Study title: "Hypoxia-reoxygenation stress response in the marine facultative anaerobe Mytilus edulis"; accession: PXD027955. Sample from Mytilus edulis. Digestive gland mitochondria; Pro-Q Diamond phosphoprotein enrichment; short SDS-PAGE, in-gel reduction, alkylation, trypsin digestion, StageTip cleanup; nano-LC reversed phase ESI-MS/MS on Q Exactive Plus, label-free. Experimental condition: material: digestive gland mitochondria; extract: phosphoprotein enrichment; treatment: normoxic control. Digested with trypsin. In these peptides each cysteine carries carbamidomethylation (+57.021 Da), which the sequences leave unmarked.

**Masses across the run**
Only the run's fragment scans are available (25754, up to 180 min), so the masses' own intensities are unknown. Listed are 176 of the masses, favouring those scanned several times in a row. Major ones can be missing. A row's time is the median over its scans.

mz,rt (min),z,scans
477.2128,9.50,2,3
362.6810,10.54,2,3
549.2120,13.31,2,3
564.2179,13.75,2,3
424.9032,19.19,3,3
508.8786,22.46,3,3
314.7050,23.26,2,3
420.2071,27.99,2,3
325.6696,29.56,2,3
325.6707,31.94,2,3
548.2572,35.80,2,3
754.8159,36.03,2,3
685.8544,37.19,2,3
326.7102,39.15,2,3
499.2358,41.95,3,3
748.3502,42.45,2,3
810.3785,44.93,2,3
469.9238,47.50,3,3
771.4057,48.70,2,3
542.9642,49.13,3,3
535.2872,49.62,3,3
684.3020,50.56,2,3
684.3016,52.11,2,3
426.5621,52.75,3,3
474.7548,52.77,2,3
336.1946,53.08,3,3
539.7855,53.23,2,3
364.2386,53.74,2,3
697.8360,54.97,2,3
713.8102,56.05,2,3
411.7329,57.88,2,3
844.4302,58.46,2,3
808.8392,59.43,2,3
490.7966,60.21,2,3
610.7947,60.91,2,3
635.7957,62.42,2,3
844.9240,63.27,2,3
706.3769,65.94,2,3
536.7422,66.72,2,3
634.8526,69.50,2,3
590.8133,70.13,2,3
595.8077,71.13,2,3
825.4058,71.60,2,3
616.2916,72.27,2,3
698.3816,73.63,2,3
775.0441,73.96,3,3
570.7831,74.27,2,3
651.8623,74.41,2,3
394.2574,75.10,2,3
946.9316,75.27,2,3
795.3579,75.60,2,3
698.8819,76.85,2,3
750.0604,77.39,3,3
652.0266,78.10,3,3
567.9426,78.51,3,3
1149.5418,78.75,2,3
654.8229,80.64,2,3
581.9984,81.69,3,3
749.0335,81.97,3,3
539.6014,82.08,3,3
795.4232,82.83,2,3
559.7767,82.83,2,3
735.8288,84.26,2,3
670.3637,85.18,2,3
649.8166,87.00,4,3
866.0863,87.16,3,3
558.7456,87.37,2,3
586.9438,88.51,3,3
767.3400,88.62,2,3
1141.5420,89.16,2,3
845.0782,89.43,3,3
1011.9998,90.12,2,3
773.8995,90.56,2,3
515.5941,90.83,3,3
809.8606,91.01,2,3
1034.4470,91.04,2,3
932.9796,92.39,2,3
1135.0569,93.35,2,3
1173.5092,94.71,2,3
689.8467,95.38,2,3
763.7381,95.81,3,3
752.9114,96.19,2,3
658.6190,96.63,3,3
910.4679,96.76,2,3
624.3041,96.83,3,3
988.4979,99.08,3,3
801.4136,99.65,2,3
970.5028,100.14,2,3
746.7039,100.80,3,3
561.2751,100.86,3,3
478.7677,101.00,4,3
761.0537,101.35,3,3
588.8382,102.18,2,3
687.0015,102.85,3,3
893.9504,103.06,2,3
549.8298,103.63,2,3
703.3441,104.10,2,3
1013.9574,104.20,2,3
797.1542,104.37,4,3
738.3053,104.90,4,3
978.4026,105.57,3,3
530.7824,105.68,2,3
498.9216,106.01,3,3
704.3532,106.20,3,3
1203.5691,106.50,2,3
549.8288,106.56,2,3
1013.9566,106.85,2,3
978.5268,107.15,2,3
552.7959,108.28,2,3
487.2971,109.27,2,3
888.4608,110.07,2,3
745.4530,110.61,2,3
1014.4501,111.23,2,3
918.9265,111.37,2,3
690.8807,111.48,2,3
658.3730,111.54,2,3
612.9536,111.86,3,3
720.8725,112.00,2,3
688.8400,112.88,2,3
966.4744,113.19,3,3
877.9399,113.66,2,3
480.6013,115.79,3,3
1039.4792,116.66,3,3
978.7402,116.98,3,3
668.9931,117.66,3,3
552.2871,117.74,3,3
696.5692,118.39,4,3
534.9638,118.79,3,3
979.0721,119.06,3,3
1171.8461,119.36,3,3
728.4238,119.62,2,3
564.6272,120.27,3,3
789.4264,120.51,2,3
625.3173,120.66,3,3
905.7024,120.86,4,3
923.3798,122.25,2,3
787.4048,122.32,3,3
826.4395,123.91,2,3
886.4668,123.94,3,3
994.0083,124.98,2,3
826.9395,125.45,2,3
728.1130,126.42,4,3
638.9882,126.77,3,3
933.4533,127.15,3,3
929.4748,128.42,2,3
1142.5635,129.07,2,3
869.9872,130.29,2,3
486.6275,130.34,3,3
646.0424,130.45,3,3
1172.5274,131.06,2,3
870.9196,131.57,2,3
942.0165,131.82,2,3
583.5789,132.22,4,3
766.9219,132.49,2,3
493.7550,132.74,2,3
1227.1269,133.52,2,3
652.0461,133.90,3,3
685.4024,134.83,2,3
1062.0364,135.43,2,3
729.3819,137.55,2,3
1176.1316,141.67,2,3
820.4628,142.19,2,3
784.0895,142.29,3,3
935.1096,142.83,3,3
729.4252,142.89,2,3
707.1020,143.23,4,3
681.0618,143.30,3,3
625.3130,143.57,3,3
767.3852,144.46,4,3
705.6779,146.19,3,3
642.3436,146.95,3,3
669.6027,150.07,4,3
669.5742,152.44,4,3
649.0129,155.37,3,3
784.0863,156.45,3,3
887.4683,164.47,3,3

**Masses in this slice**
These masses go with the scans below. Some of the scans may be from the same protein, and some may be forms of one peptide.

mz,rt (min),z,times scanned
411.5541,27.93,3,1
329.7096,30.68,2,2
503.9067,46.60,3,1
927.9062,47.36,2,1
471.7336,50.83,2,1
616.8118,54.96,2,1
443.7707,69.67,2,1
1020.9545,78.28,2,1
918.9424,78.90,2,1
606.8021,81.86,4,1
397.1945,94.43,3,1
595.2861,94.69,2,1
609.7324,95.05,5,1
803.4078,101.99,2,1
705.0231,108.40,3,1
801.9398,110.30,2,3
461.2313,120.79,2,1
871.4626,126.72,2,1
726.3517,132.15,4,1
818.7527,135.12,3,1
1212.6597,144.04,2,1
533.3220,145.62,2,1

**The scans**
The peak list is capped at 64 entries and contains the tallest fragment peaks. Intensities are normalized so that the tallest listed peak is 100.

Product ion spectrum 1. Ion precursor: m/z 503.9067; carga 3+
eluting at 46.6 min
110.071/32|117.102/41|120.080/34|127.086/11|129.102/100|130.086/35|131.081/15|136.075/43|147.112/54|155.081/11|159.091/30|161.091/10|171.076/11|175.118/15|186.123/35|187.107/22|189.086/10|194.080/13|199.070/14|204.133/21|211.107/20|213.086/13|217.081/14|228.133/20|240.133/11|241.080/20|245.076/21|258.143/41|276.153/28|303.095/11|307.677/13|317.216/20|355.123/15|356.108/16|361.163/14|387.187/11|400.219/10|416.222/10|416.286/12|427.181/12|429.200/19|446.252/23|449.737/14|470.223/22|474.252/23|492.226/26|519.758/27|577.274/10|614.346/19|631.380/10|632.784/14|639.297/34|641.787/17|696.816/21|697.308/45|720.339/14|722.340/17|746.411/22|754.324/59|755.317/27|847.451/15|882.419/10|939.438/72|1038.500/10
Sequences that fit: {"VQEDVGKDFSEEK": "99%"}
Source protein: Citrate synthase (MEDL_8294, A0A8S3QET5)
Explained peaks: 120.080 -> immonium F, 129.102 -> y1-H2O, 130.086 -> y1-NH3, 147.112 -> y1, 186.123 -> GK internal, 189.086 -> SE-CO internal, 199.070 -> SE-H2O internal, 211.107 -> b2-NH3, 217.081 -> SE internal, 228.133 -> b2, 245.076 -> ED internal, 258.143 -> y2-H2O, 276.153 -> y2, 387.187 -> y3-H2O, 400.219 -> DVGK internal, 470.223 -> y8(2+), 492.226 -> y4, 519.758 -> y9(2+), 577.274 -> y10(2+), 632.784 -> y11-H2O(2+), 639.297 -> y5, 641.787 -> y11(2+), 696.816 -> y12-H2O(2+), 697.308 -> y12-NH3(2+), 754.324 -> y6, 882.419 -> y7, 939.438 -> y8, 1038.500 -> y9

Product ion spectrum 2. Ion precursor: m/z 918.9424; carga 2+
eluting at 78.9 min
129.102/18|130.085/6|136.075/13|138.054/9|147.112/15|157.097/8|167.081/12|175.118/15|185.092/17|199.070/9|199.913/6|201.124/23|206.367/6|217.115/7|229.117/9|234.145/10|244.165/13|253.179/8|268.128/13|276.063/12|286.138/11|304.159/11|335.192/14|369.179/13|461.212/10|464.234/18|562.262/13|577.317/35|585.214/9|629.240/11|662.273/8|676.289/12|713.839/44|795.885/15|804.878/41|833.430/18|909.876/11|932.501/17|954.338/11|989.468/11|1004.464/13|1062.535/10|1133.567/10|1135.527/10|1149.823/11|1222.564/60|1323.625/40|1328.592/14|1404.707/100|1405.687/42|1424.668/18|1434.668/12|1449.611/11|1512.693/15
Sequences that fit: {"DLPSTTSENTDVLETSK": "99%"}
Source protein: Rab9 effector protein with kelch motifs (MEDL_62595, A0A8S3V9R6)
Explained peaks: 129.102 -> y1-H2O, 130.085 -> y1-NH3, 147.112 -> y1, 201.124 -> a2, 217.115 -> y2-NH3, 229.117 -> b2, 234.145 -> y2, 268.128 -> PST-H2O internal, 286.138 -> PST internal, 335.192 -> y3, 464.234 -> y4, 577.317 -> y5, 795.885 -> y15-H2O(2+), 804.878 -> y15(2+), 989.468 -> y9-NH3, 1222.564 -> y11, 1323.625 -> y12, 1424.668 -> y13

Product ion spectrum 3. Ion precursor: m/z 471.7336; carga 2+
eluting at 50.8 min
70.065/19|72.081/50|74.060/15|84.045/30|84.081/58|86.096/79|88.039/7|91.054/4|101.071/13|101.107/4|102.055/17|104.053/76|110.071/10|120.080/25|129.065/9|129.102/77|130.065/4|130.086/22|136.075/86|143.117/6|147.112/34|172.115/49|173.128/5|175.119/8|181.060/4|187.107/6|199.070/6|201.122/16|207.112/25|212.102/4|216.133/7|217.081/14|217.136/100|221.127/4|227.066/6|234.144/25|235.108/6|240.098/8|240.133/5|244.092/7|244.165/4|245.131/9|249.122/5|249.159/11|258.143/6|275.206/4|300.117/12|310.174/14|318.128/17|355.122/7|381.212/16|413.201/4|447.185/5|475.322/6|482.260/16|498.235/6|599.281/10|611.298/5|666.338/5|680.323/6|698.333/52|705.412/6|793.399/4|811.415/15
Sequences that fit: {"MLSETFSK": "99%"}
Source protein: Glutathione S-transferase omega (MEDL_40796, A0A8S3TAG4)
Explained peaks: 74.060 -> immonium T, 84.045 -> immonium E-H2O, 84.081 -> immonium K-NH3, 86.096 -> immonium L/I, 101.107 -> immonium K, 102.055 -> immonium E, 104.053 -> immonium M, 120.080 -> immonium F, 129.102 -> y1-H2O, 130.086 -> y1-NH3, 147.112 -> y1, 173.128 -> LS-CO internal, 199.070 -> SE-H2O internal, 201.122 -> LS internal, 207.112 -> FS-CO internal, 216.133 -> y2-H2O, 217.081 -> SE internal, 217.136 -> a2, 221.127 -> TF-CO internal, 234.144 -> y2, 235.108 -> FS internal, 245.131 -> b2, 249.122 -> TF internal, 300.117 -> SET-H2O internal, 318.128 -> SET internal, 381.212 -> y3, 482.260 -> y4, 611.298 -> y5, 680.323 -> y6-H2O, 698.333 -> y6, 793.399 -> y7-H2O, 811.415 -> y7

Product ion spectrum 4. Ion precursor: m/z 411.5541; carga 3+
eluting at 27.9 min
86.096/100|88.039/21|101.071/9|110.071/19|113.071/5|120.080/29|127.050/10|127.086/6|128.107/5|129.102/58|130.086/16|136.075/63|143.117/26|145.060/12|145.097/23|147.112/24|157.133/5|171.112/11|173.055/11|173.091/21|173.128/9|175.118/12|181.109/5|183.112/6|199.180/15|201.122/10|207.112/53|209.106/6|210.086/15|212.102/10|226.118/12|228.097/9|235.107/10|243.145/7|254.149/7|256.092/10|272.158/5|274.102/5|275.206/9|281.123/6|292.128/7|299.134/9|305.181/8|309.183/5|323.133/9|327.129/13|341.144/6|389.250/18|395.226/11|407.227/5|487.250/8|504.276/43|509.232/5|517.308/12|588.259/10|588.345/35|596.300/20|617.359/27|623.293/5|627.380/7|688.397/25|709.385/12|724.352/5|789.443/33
Sequences that fit: {"DGTAVTAIDNKK": "99%"}
Source protein: Citrate synthase (MEDL_8294, A0A8S3QET5)
Explained peaks: 86.096 -> immonium L/I, 88.039 -> a1, 129.102 -> y1-H2O, 130.086 -> y1-NH3, 145.060 -> a2, 147.112 -> y1, 173.055 -> b2, 254.149 -> TAV-H2O internal, 256.092 -> b3-H2O, 272.158 -> TAV internal, 274.102 -> b3, 275.206 -> y2, 309.183 -> y5(2+), 327.129 -> b4-H2O, 389.250 -> y3, 395.226 -> y7(2+), 487.250 -> y4-NH3, 504.276 -> y4, 617.359 -> y5, 688.397 -> y6, 789.443 -> y7

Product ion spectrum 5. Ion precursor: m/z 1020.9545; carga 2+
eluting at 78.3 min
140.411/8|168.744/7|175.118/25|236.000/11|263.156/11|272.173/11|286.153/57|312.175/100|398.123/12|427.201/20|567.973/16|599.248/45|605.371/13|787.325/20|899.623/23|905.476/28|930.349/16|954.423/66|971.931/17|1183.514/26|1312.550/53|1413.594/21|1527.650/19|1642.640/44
Sequences that fit: {"VWLDNTENDLNQGDDHR": "99%"}
Source protein: ILK (MEDL_63016, A0A8S3V1Y2)
Explained peaks: 175.118 -> y1, 286.153 -> b2, 312.175 -> y2, 427.201 -> y3, 599.248 -> y5, 954.423 -> y8, 1183.514 -> y10, 1312.550 -> y11, 1413.594 -> y12, 1527.650 -> y13, 1642.640 -> y14

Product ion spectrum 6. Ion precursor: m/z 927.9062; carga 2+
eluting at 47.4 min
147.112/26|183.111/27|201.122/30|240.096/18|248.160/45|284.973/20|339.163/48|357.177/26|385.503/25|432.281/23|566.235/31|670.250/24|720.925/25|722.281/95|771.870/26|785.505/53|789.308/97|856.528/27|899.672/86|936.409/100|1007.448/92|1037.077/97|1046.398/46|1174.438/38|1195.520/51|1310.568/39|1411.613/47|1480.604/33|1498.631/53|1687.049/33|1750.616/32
Sequences that fit: {"EVQSTDSTATIDDEDTK": "99%"}
Source protein: calcium/calmodulin-dependent protein kinase (MEDL_34569, A0A8S3SJZ9)
Explained peaks: 147.112 -> y1, 201.122 -> a2, 248.160 -> y2, 339.163 -> b3-H2O, 357.177 -> b3, 722.281 -> y6, 936.409 -> y8, 1007.448 -> y9, 1195.520 -> y11, 1310.568 -> y12, 1411.613 -> y13, 1480.604 -> y14-H2O, 1498.631 -> y14

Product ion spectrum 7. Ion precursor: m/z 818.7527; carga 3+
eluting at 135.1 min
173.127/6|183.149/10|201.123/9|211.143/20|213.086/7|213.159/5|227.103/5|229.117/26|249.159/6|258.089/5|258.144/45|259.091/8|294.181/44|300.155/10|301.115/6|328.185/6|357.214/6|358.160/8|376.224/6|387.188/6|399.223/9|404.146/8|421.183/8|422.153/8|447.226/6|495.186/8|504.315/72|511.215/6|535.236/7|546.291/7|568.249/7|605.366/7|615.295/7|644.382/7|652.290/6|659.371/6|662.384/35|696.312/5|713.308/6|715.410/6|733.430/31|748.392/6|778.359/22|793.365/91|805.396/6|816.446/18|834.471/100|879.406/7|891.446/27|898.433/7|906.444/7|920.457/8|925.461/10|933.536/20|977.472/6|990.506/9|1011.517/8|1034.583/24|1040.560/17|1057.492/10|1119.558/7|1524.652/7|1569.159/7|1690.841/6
Sequences that fit: no peptide assigned

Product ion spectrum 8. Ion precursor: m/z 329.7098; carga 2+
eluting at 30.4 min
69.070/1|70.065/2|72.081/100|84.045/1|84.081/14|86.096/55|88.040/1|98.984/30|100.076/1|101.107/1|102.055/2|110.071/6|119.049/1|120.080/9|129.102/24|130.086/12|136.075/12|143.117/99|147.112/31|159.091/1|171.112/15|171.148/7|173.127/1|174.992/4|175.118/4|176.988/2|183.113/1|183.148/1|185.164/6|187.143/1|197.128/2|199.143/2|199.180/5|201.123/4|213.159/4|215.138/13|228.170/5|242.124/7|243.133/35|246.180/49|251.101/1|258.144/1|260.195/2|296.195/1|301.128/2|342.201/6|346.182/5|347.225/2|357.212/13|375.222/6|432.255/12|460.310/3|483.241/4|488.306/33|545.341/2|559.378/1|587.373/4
Sequences that fit: not identified

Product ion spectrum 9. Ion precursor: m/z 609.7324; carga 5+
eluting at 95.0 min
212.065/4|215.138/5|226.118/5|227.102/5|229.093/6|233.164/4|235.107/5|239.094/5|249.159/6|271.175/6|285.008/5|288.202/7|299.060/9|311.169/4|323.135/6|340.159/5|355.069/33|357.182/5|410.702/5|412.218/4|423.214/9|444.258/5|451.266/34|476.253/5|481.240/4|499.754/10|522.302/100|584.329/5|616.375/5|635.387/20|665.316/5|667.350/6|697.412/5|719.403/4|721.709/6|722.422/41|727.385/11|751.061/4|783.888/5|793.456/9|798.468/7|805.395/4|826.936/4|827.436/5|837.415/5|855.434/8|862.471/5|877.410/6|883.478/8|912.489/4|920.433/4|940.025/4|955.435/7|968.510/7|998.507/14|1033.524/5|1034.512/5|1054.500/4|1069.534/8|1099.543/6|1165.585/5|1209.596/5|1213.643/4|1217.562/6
Sequences that fit: {"NNKPVNTSILTPHVHLLGEDAASIAYIR selected as M+1": "99%"}
Source protein: calcium/calmodulin-dependent protein kinase (MEDL_34569, A0A8S3SJZ9)
Explained peaks: 212.065 -> b2-NH3, 215.138 -> LT internal, 229.093 -> b2, 235.107 -> AY internal, 271.175 -> y2-NH3, 288.202 -> y2, 311.169 -> PVN internal, 340.159 -> b3-NH3, 357.182 -> b3, 412.218 -> PVNT internal, 451.266 -> y3, 476.253 -> b9-NH3(2+), 522.302 -> y4, 584.329 -> PHVHL internal, 635.387 -> y5, 667.350 -> b6, 697.412 -> PHVHLL internal, 722.422 -> y6, 727.385 -> b20(3+), 751.061 -> b21(3+), 793.456 -> y7, 826.936 -> b15(2+), 827.436 -> a8, 837.415 -> b8-H2O, 855.434 -> b8, 883.478 -> b16(2+), 940.025 -> b17(2+), 968.510 -> b9, 1165.585 -> y11

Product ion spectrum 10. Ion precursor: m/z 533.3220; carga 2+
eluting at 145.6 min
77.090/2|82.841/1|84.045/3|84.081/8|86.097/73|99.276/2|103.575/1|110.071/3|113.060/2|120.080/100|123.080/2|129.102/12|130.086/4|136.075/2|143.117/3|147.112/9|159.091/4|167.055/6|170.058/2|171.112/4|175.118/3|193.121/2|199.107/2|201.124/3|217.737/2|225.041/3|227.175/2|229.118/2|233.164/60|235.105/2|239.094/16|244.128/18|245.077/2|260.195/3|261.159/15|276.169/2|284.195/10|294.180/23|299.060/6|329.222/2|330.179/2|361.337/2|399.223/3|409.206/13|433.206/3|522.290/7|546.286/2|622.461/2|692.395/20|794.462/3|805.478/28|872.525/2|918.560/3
Sequences that fit: unidentified

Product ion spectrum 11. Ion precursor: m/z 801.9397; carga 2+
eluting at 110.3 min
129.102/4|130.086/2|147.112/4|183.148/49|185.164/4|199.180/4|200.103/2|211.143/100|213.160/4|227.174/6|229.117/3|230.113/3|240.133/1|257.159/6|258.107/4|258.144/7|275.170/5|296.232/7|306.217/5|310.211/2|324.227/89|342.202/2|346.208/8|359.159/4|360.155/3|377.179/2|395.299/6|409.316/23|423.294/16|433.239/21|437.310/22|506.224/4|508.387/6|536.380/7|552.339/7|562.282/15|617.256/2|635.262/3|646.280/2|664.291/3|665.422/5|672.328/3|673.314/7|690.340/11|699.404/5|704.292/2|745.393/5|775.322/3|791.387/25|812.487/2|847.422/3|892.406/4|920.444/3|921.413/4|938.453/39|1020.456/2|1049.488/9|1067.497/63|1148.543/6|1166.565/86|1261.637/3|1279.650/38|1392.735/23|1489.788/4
Sequences that fit: no reliable match

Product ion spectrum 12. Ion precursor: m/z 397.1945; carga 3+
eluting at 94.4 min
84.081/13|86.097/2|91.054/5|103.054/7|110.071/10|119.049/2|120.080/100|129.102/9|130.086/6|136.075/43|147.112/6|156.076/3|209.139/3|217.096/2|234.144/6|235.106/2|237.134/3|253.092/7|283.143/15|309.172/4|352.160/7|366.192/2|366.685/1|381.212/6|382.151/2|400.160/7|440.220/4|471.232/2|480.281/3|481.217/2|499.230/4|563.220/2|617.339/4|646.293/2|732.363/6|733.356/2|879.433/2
Sequences that fit: {"FYFDHVFSK": "99%"}
Source protein: calcium/calmodulin-dependent protein kinase (MEDL_34569, A0A8S3SJZ9)
Explained peaks: 84.081 -> immonium K-NH3, 110.071 -> immonium H, 120.080 -> immonium F, 129.102 -> y1-H2O, 130.086 -> y1-NH3, 136.075 -> immonium Y, 147.112 -> y1, 209.139 -> HV-CO internal, 217.096 -> FS-H2O internal, 234.144 -> y2, 235.106 -> FS internal, 237.134 -> HV internal, 253.092 -> DH internal, 283.143 -> a2, 309.172 -> y5(2+), 352.160 -> DHV internal, 366.685 -> y6(2+), 381.212 -> y3, 400.160 -> FDH internal, 440.220 -> y7(2+), 471.232 -> HVFS internal, 480.281 -> y4, 499.230 -> FDHV internal, 563.220 -> YFDH internal, 617.339 -> y5, 732.363 -> y6, 879.433 -> y7

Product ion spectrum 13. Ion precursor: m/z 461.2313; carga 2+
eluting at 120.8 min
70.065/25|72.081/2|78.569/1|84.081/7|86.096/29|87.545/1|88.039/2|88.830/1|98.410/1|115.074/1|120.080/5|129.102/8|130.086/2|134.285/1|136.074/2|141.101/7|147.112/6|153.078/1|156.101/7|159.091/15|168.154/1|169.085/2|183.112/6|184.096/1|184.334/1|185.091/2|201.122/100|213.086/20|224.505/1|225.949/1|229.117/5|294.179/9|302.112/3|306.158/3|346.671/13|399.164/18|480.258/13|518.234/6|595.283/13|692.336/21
Sequences that fit: {"DLPDWFK selected as M+1": "99%"}
Source protein: Uncharacterized protein (MEDL_12626, A0A8S3QMB7)
Explained peaks: 70.065 -> immonium P, 84.081 -> immonium K-NH3, 86.096 -> immonium L/I, 88.039 -> a1, 120.080 -> immonium F, 129.102 -> y1-H2O, 130.086 -> y1-NH3, 147.112 -> y1, 159.091 -> immonium W, 185.091 -> PD-CO internal, 201.122 -> a2, 213.086 -> PD internal, 229.117 -> b2, 294.179 -> y2, 302.112 -> DW internal, 346.671 -> y5(2+), 399.164 -> PDW internal, 480.258 -> y3, 595.283 -> y4, 692.336 -> y5

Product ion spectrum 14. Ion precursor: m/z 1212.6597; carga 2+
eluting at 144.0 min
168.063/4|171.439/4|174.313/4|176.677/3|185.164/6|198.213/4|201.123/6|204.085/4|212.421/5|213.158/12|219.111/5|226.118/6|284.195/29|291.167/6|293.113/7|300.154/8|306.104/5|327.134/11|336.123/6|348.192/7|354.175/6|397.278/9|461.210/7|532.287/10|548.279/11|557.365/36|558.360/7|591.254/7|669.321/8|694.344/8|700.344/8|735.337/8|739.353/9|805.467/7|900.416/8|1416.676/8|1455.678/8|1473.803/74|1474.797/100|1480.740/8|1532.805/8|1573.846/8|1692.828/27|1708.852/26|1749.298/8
Sequences that fit: {"VIALYYEVPASLANDTFPVTLK": "90%"}
Source protein: Glutathione S-transferase omega (MEDL_40796, A0A8S3TAG4)
Explained peaks: 185.164 -> a2, 213.158 -> b2, 284.195 -> b3, 348.192 -> ALY internal, 397.278 -> b4, 557.365 -> y5, 805.467 -> y7, 1473.803 -> y14, 1474.797 -> y14+i

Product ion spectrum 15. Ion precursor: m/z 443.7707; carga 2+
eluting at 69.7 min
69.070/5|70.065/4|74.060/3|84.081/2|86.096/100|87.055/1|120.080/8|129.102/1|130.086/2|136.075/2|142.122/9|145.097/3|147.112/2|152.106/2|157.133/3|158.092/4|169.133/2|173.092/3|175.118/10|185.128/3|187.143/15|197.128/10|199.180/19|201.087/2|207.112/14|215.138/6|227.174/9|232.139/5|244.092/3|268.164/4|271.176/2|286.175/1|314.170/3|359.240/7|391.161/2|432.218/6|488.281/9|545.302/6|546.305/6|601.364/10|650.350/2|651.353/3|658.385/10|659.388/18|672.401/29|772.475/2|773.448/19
Sequences that fit: {"ITALEALR": "99%"}
Source protein: calcium/calmodulin-dependent protein kinase (MEDL_34569, A0A8S3SJZ9)
Explained peaks: 74.060 -> immonium T, 86.096 -> immonium L/I, 145.097 -> TA-CO internal, 157.133 -> AL-CO internal, 158.092 -> y1-NH3, 173.092 -> TA internal, 175.118 -> y1, 185.128 -> AL internal, 187.143 -> a2, 197.128 -> b2-H2O, 201.087 -> EA internal, 215.138 -> b2, 268.164 -> b3-H2O, 271.176 -> y2-NH3, 286.175 -> b3, 314.170 -> ALE internal, 359.240 -> y3, 488.281 -> y4, 601.364 -> y5, 672.401 -> y6, 773.448 -> y7

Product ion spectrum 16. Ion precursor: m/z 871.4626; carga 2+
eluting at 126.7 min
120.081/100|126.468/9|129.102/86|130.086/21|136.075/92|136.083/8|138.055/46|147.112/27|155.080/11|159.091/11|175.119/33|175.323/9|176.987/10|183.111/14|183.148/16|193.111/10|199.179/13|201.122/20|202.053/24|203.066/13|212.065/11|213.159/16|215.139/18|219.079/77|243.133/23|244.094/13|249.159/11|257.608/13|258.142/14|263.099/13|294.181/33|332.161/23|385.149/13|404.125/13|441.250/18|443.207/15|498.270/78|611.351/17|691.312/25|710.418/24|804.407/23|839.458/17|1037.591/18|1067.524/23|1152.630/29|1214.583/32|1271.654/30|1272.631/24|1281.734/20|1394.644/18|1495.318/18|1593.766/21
Sequences that fit: {"AM(ox)IEKDEVVVIGFFK selected as M+1": "90%"}
Source protein: Protein disulfide-isomerase (MEDL_49254, A0A8S3TYR7)
Explained peaks: 120.081 -> immonium F, 129.102 -> y1-H2O, 130.086 -> y1-NH3, 147.112 -> y1, 155.080 -> b2-CH4SO, 219.079 -> b2, 294.181 -> y2, 332.161 -> b3, 441.250 -> y3, 498.270 -> y4, 611.351 -> y5, 710.418 -> y6, 1037.591 -> y9, 1152.630 -> y10

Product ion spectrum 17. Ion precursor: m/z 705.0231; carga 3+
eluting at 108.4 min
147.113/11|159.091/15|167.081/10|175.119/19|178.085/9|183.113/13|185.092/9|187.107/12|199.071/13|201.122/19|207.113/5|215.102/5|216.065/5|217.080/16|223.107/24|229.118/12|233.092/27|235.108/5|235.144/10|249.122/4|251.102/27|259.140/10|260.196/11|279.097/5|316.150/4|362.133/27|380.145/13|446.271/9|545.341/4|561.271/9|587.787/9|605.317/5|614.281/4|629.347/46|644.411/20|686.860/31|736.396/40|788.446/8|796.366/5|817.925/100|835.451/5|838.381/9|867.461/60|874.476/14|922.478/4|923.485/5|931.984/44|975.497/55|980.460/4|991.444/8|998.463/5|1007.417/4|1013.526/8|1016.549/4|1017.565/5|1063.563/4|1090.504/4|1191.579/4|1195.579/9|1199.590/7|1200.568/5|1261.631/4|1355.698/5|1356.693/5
Sequences that fit: {"YSEVYVDNLRDDVVAVTR": "99%"}
Source protein: Glycogen debranching enzyme (MEDL_17032, A0A8S3R488)
Explained peaks: 175.119 -> y1, 183.113 -> VT-H2O internal, 187.107 -> VD-CO internal, 199.071 -> SE-H2O internal, 201.122 -> VT internal, 215.102 -> VD internal, 217.080 -> SE internal, 223.107 -> a2, 229.118 -> EV internal, 233.092 -> b2-H2O, 251.102 -> b2, 259.140 -> y2-NH3, 316.150 -> SEV internal, 362.133 -> b3-H2O, 380.145 -> b3, 446.271 -> y4, 545.341 -> y5, 629.347 -> y11(2+), 644.411 -> y6, 686.860 -> y12(2+), 736.396 -> y13(2+), 817.925 -> y14(2+), 867.461 -> y15(2+), 931.984 -> y16(2+), 975.497 -> y17(2+), 1013.526 -> y9-NH3, 1355.698 -> y12-NH3, 1356.693 -> y12-NH3+i

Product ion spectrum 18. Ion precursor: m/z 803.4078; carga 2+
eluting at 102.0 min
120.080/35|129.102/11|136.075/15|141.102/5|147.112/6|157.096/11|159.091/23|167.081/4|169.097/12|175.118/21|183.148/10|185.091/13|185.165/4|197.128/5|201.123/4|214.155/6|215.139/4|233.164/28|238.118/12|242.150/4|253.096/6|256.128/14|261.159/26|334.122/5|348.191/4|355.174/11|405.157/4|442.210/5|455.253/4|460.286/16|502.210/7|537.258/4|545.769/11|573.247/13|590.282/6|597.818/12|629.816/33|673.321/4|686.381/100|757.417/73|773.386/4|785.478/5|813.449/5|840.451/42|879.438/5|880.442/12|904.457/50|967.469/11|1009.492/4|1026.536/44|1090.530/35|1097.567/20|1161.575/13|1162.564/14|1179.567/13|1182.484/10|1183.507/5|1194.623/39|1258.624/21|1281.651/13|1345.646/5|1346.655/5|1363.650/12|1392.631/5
Sequences that fit: {"LFSPAWM(ox)APEALTR": "99%"}
Source protein: ILK (MEDL_63016, A0A8S3V1Y2)
Explained peaks: 120.080 -> immonium F, 141.102 -> PA-CO internal, 157.096 -> SP-CO internal, 159.091 -> immonium W, 167.081 -> SP-H2O internal, 169.097 -> PA internal, 175.118 -> y1, 185.091 -> SP internal, 197.128 -> LT-H2O internal, 215.139 -> LT internal, 233.164 -> a2, 238.118 -> SPA-H2O internal, 256.128 -> SPA internal, 261.159 -> b2, 334.122 -> WM(ox) internal, 348.191 -> b3, 355.174 -> PAW internal, 405.157 -> AWM(ox) internal, 442.210 -> SPAW internal, 460.286 -> y4, 502.210 -> PAWM(ox) internal, 537.258 -> y9-NH3(2+), 545.769 -> y9(2+), 573.247 -> PAWM(ox)A internal, 597.818 -> y11-CH4SO(2+), 629.816 -> y11(2+), 686.381 -> y6, 757.417 -> y7, 840.451 -> y8-CH4SO, 904.457 -> y8, 1026.536 -> y9-CH4SO, 1090.530 -> y9, 1097.567 -> y10-CH4SO, 1161.575 -> y10, 1194.623 -> y11-CH4SO, 1258.624 -> y11, 1281.651 -> y12-CH4SO, 1345.646 -> y12, 1346.655 -> y12+i

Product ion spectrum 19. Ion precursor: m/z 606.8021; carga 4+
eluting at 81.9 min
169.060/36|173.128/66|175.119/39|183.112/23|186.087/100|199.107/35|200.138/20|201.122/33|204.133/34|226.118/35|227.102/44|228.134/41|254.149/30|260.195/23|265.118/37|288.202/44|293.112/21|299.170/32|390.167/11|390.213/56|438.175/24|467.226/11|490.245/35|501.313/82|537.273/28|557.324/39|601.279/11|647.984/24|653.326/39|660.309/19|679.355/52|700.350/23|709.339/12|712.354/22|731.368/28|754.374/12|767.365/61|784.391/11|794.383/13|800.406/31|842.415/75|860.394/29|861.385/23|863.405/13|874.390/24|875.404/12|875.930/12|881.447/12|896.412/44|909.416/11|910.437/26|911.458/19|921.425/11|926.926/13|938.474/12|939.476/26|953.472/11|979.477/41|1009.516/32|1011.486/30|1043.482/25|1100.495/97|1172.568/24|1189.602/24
Sequences that fit: {"ANINAVNEHGNTPLHYAAFWGK": "99%"}
Source protein: ILK (MEDL_63016, A0A8S3V1Y2)
Explained peaks: 169.060 -> b2-NH3, 186.087 -> b2, 204.133 -> y2, 299.170 -> b3, 390.213 -> y3, 438.175 -> NEHG internal, 467.226 -> b5-NH3, 490.245 -> y8(2+), 537.273 -> y4, 679.355 -> y6, 709.339 -> y19(3+), 731.368 -> y13(2+), 842.415 -> y7, 921.425 -> y16(2+), 979.477 -> y8, 1172.568 -> y10-NH3, 1189.602 -> y10

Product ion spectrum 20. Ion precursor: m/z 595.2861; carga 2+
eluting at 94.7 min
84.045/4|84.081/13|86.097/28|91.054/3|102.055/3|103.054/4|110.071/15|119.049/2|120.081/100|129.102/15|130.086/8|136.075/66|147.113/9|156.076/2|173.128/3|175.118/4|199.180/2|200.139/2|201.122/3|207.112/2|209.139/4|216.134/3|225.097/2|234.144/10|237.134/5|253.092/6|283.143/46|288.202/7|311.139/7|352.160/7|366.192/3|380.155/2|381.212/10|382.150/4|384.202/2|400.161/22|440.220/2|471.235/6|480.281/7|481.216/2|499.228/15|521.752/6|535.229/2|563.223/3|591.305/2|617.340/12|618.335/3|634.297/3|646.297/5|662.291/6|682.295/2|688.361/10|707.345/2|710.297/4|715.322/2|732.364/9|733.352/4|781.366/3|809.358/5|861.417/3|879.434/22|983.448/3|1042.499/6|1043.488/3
The same neutral mass as scan 12, at another charge and at about the same time. Shared peaks include scan 12's y1, y2, y3, y4, y5, y6, y7 and y7(2+).
Sequences that fit: {"FYFDHVFSK": "99%"}
Source protein: calcium/calmodulin-dependent protein kinase (MEDL_34569, A0A8S3SJZ9)
Explained peaks: 84.081 -> immonium K-NH3, 110.071 -> immonium H, 120.081 -> immonium F, 129.102 -> y1-H2O, 130.086 -> y1-NH3, 136.075 -> immonium Y, 147.113 -> y1, 209.139 -> HV-CO internal, 216.134 -> y2-H2O, 225.097 -> DH-CO internal, 234.144 -> y2, 237.134 -> HV internal, 253.092 -> DH internal, 283.143 -> a2, 311.139 -> b2, 352.160 -> DHV internal, 381.212 -> y3, 384.202 -> HVF internal, 400.161 -> FDH internal, 440.220 -> y7(2+), 471.235 -> HVFS internal, 480.281 -> y4, 499.228 -> FDHV internal, 521.752 -> y8(2+), 563.223 -> YFDH internal, 617.340 -> y5, 682.295 -> a5, 710.297 -> b5, 732.364 -> y6, 781.366 -> a6, 809.358 -> b6, 861.417 -> y7-H2O, 879.434 -> y7, 1042.499 -> y8

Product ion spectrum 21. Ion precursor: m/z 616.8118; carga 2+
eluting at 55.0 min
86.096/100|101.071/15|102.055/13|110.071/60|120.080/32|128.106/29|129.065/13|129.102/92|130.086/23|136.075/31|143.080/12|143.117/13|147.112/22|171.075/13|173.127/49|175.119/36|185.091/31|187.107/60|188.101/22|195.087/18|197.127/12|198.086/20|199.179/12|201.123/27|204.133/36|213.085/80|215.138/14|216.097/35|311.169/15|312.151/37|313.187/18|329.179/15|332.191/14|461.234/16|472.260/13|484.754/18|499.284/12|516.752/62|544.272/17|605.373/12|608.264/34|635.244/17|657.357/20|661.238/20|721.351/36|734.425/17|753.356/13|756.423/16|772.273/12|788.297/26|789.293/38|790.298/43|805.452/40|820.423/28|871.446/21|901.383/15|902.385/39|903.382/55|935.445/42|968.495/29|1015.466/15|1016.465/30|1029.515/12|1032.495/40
Sequences that fit: {"VTPDVLM(ox)EQGK": "99%"}
Source protein: Citrate synthase (MEDL_8294, A0A8S3QET5)
Explained peaks: 86.096 -> immonium L/I, 101.071 -> immonium Q, 102.055 -> immonium E, 129.102 -> y1-H2O, 130.086 -> y1-NH3, 147.112 -> y1, 173.127 -> a2, 187.107 -> y2-NH3, 201.123 -> b2, 204.133 -> y2, 332.191 -> y3, 461.234 -> y4, 484.754 -> y9-CH4SO(2+), 516.752 -> y9(2+), 544.272 -> y5-CH4SO, 608.264 -> y5, 657.357 -> y6-CH4SO, 721.351 -> y6, 756.423 -> y7-CH4SO, 820.423 -> y7, 871.446 -> y8-CH4SO, 935.445 -> y8, 968.495 -> y9-CH4SO, 1015.466 -> y9-NH3, 1032.495 -> y9

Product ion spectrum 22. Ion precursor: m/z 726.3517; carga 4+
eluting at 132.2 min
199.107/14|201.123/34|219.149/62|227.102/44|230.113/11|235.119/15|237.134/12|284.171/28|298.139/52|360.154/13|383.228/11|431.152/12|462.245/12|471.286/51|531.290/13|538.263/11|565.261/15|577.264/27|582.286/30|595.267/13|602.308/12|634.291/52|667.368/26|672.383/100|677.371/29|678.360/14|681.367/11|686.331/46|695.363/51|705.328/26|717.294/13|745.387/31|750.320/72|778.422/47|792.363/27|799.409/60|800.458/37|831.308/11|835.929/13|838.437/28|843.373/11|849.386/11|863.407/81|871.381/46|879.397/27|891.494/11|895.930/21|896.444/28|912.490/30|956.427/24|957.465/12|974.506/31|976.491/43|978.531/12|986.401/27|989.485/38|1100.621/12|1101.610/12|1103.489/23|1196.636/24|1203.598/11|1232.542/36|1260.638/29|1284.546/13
Sequences that fit: {"FVDPHVTCFEPEALGNLIIGM(ox)DFHK": "90%"}
Source protein: calcium/calmodulin-dependent protein kinase (MEDL_34569, A0A8S3SJZ9)
Explained peaks: 219.149 -> a2, 284.171 -> y2, 298.139 -> PEA internal, 582.286 -> PEALGN internal, 595.267 -> PHVTC internal, 602.308 -> y10(2+), 678.360 -> y12-H2O(2+), 750.320 -> y6, 799.409 -> y7-CH4SO, 835.929 -> y15(2+), 863.407 -> y7, 912.490 -> y8-CH4SO, 956.427 -> b8, 976.491 -> y8, 1103.489 -> b9, 1196.636 -> y11-CH4SO, 1203.598 -> y10, 1232.542 -> b10, 1260.638 -> y11

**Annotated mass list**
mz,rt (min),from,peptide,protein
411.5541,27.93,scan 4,DGTAVTAIDNKK,Citrate synthase (A0A8S3QET5)
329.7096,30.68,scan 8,unknown,-
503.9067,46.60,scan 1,VQEDVGKDFSEEK,Citrate synthase (A0A8S3QET5)
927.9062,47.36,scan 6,EVQSTDSTATIDDEDTK,calcium/calmodulin-dependent protein kinase (A0A8S3SJZ9)
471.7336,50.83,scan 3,MLSETFSK,Glutathione S-transferase omega (A0A8S3TAG4)
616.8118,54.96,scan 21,VTPDVLM(ox)EQGK,Citrate synthase (A0A8S3QET5)
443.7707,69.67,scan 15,ITALEALR,calcium/calmodulin-dependent protein kinase (A0A8S3SJZ9)
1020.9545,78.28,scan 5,VWLDNTENDLNQGDDHR,ILK (A0A8S3V1Y2)
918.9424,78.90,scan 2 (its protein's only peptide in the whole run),DLPSTTSENTDVLETSK,Rab9 effector protein with kelch motifs (A0A8S3V9R6) (rests on one peptide)
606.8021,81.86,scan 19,ANINAVNEHGNTPLHYAAFWGK,ILK (A0A8S3V1Y2)
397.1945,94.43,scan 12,FYFDHVFSK,calcium/calmodulin-dependent protein kinase (A0A8S3SJZ9)
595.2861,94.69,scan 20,FYFDHVFSK,calcium/calmodulin-dependent protein kinase (A0A8S3SJZ9)
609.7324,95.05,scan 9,NNKPVNTSILTPHVHLLGEDAASIAYIR selected as M+1,calcium/calmodulin-dependent protein kinase (A0A8S3SJZ9)
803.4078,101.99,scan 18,LFSPAWM(ox)APEALTR,ILK (A0A8S3V1Y2)
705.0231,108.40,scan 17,YSEVYVDNLRDDVVAVTR,Glycogen debranching enzyme (A0A8S3R488)
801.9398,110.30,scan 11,unknown,-
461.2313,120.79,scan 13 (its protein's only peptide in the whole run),DLPDWFK selected as M+1,Uncharacterized protein (A0A8S3QMB7) (rests on one peptide)
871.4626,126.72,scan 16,AM(ox)IEKDEVVVIGFFK selected as M+1,Protein disulfide-isomerase (A0A8S3TYR7)
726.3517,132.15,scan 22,FVDPHVTCFEPEALGNLIIGM(ox)DFHK,calcium/calmodulin-dependent protein kinase (A0A8S3SJZ9)
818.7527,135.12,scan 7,unknown,-
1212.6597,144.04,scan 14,VIALYYEVPASLANDTFPVTLK,Glutathione S-transferase omega (A0A8S3TAG4)
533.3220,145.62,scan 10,unknown,-

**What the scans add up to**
- Scans 1, 4 and 21: 3 peptides of Citrate synthase (MEDL_8294, A0A8S3QET5). These scans cover residues 227-238, 319-331 and 387-397 of its 469 residues.
- Scans 3 and 14: 2 peptides of Glutathione S-transferase omega (MEDL_40796, A0A8S3TAG4). These scans cover residues 125-154 of its 259 residues.
- Scans 5, 18 and 19: 3 peptides of ILK (MEDL_63016, A0A8S3V1Y2). These scans cover residues 18-34, 91-112 and 347-360 of its 417 residues.
- Scans 6, 9, 12, 15, 20 and 22: 5 peptides of calcium/calmodulin-dependent protein kinase (MEDL_34569, A0A8S3SJZ9). These scans cover residues 196-203, 264-280 and 330-391 of its 570 residues.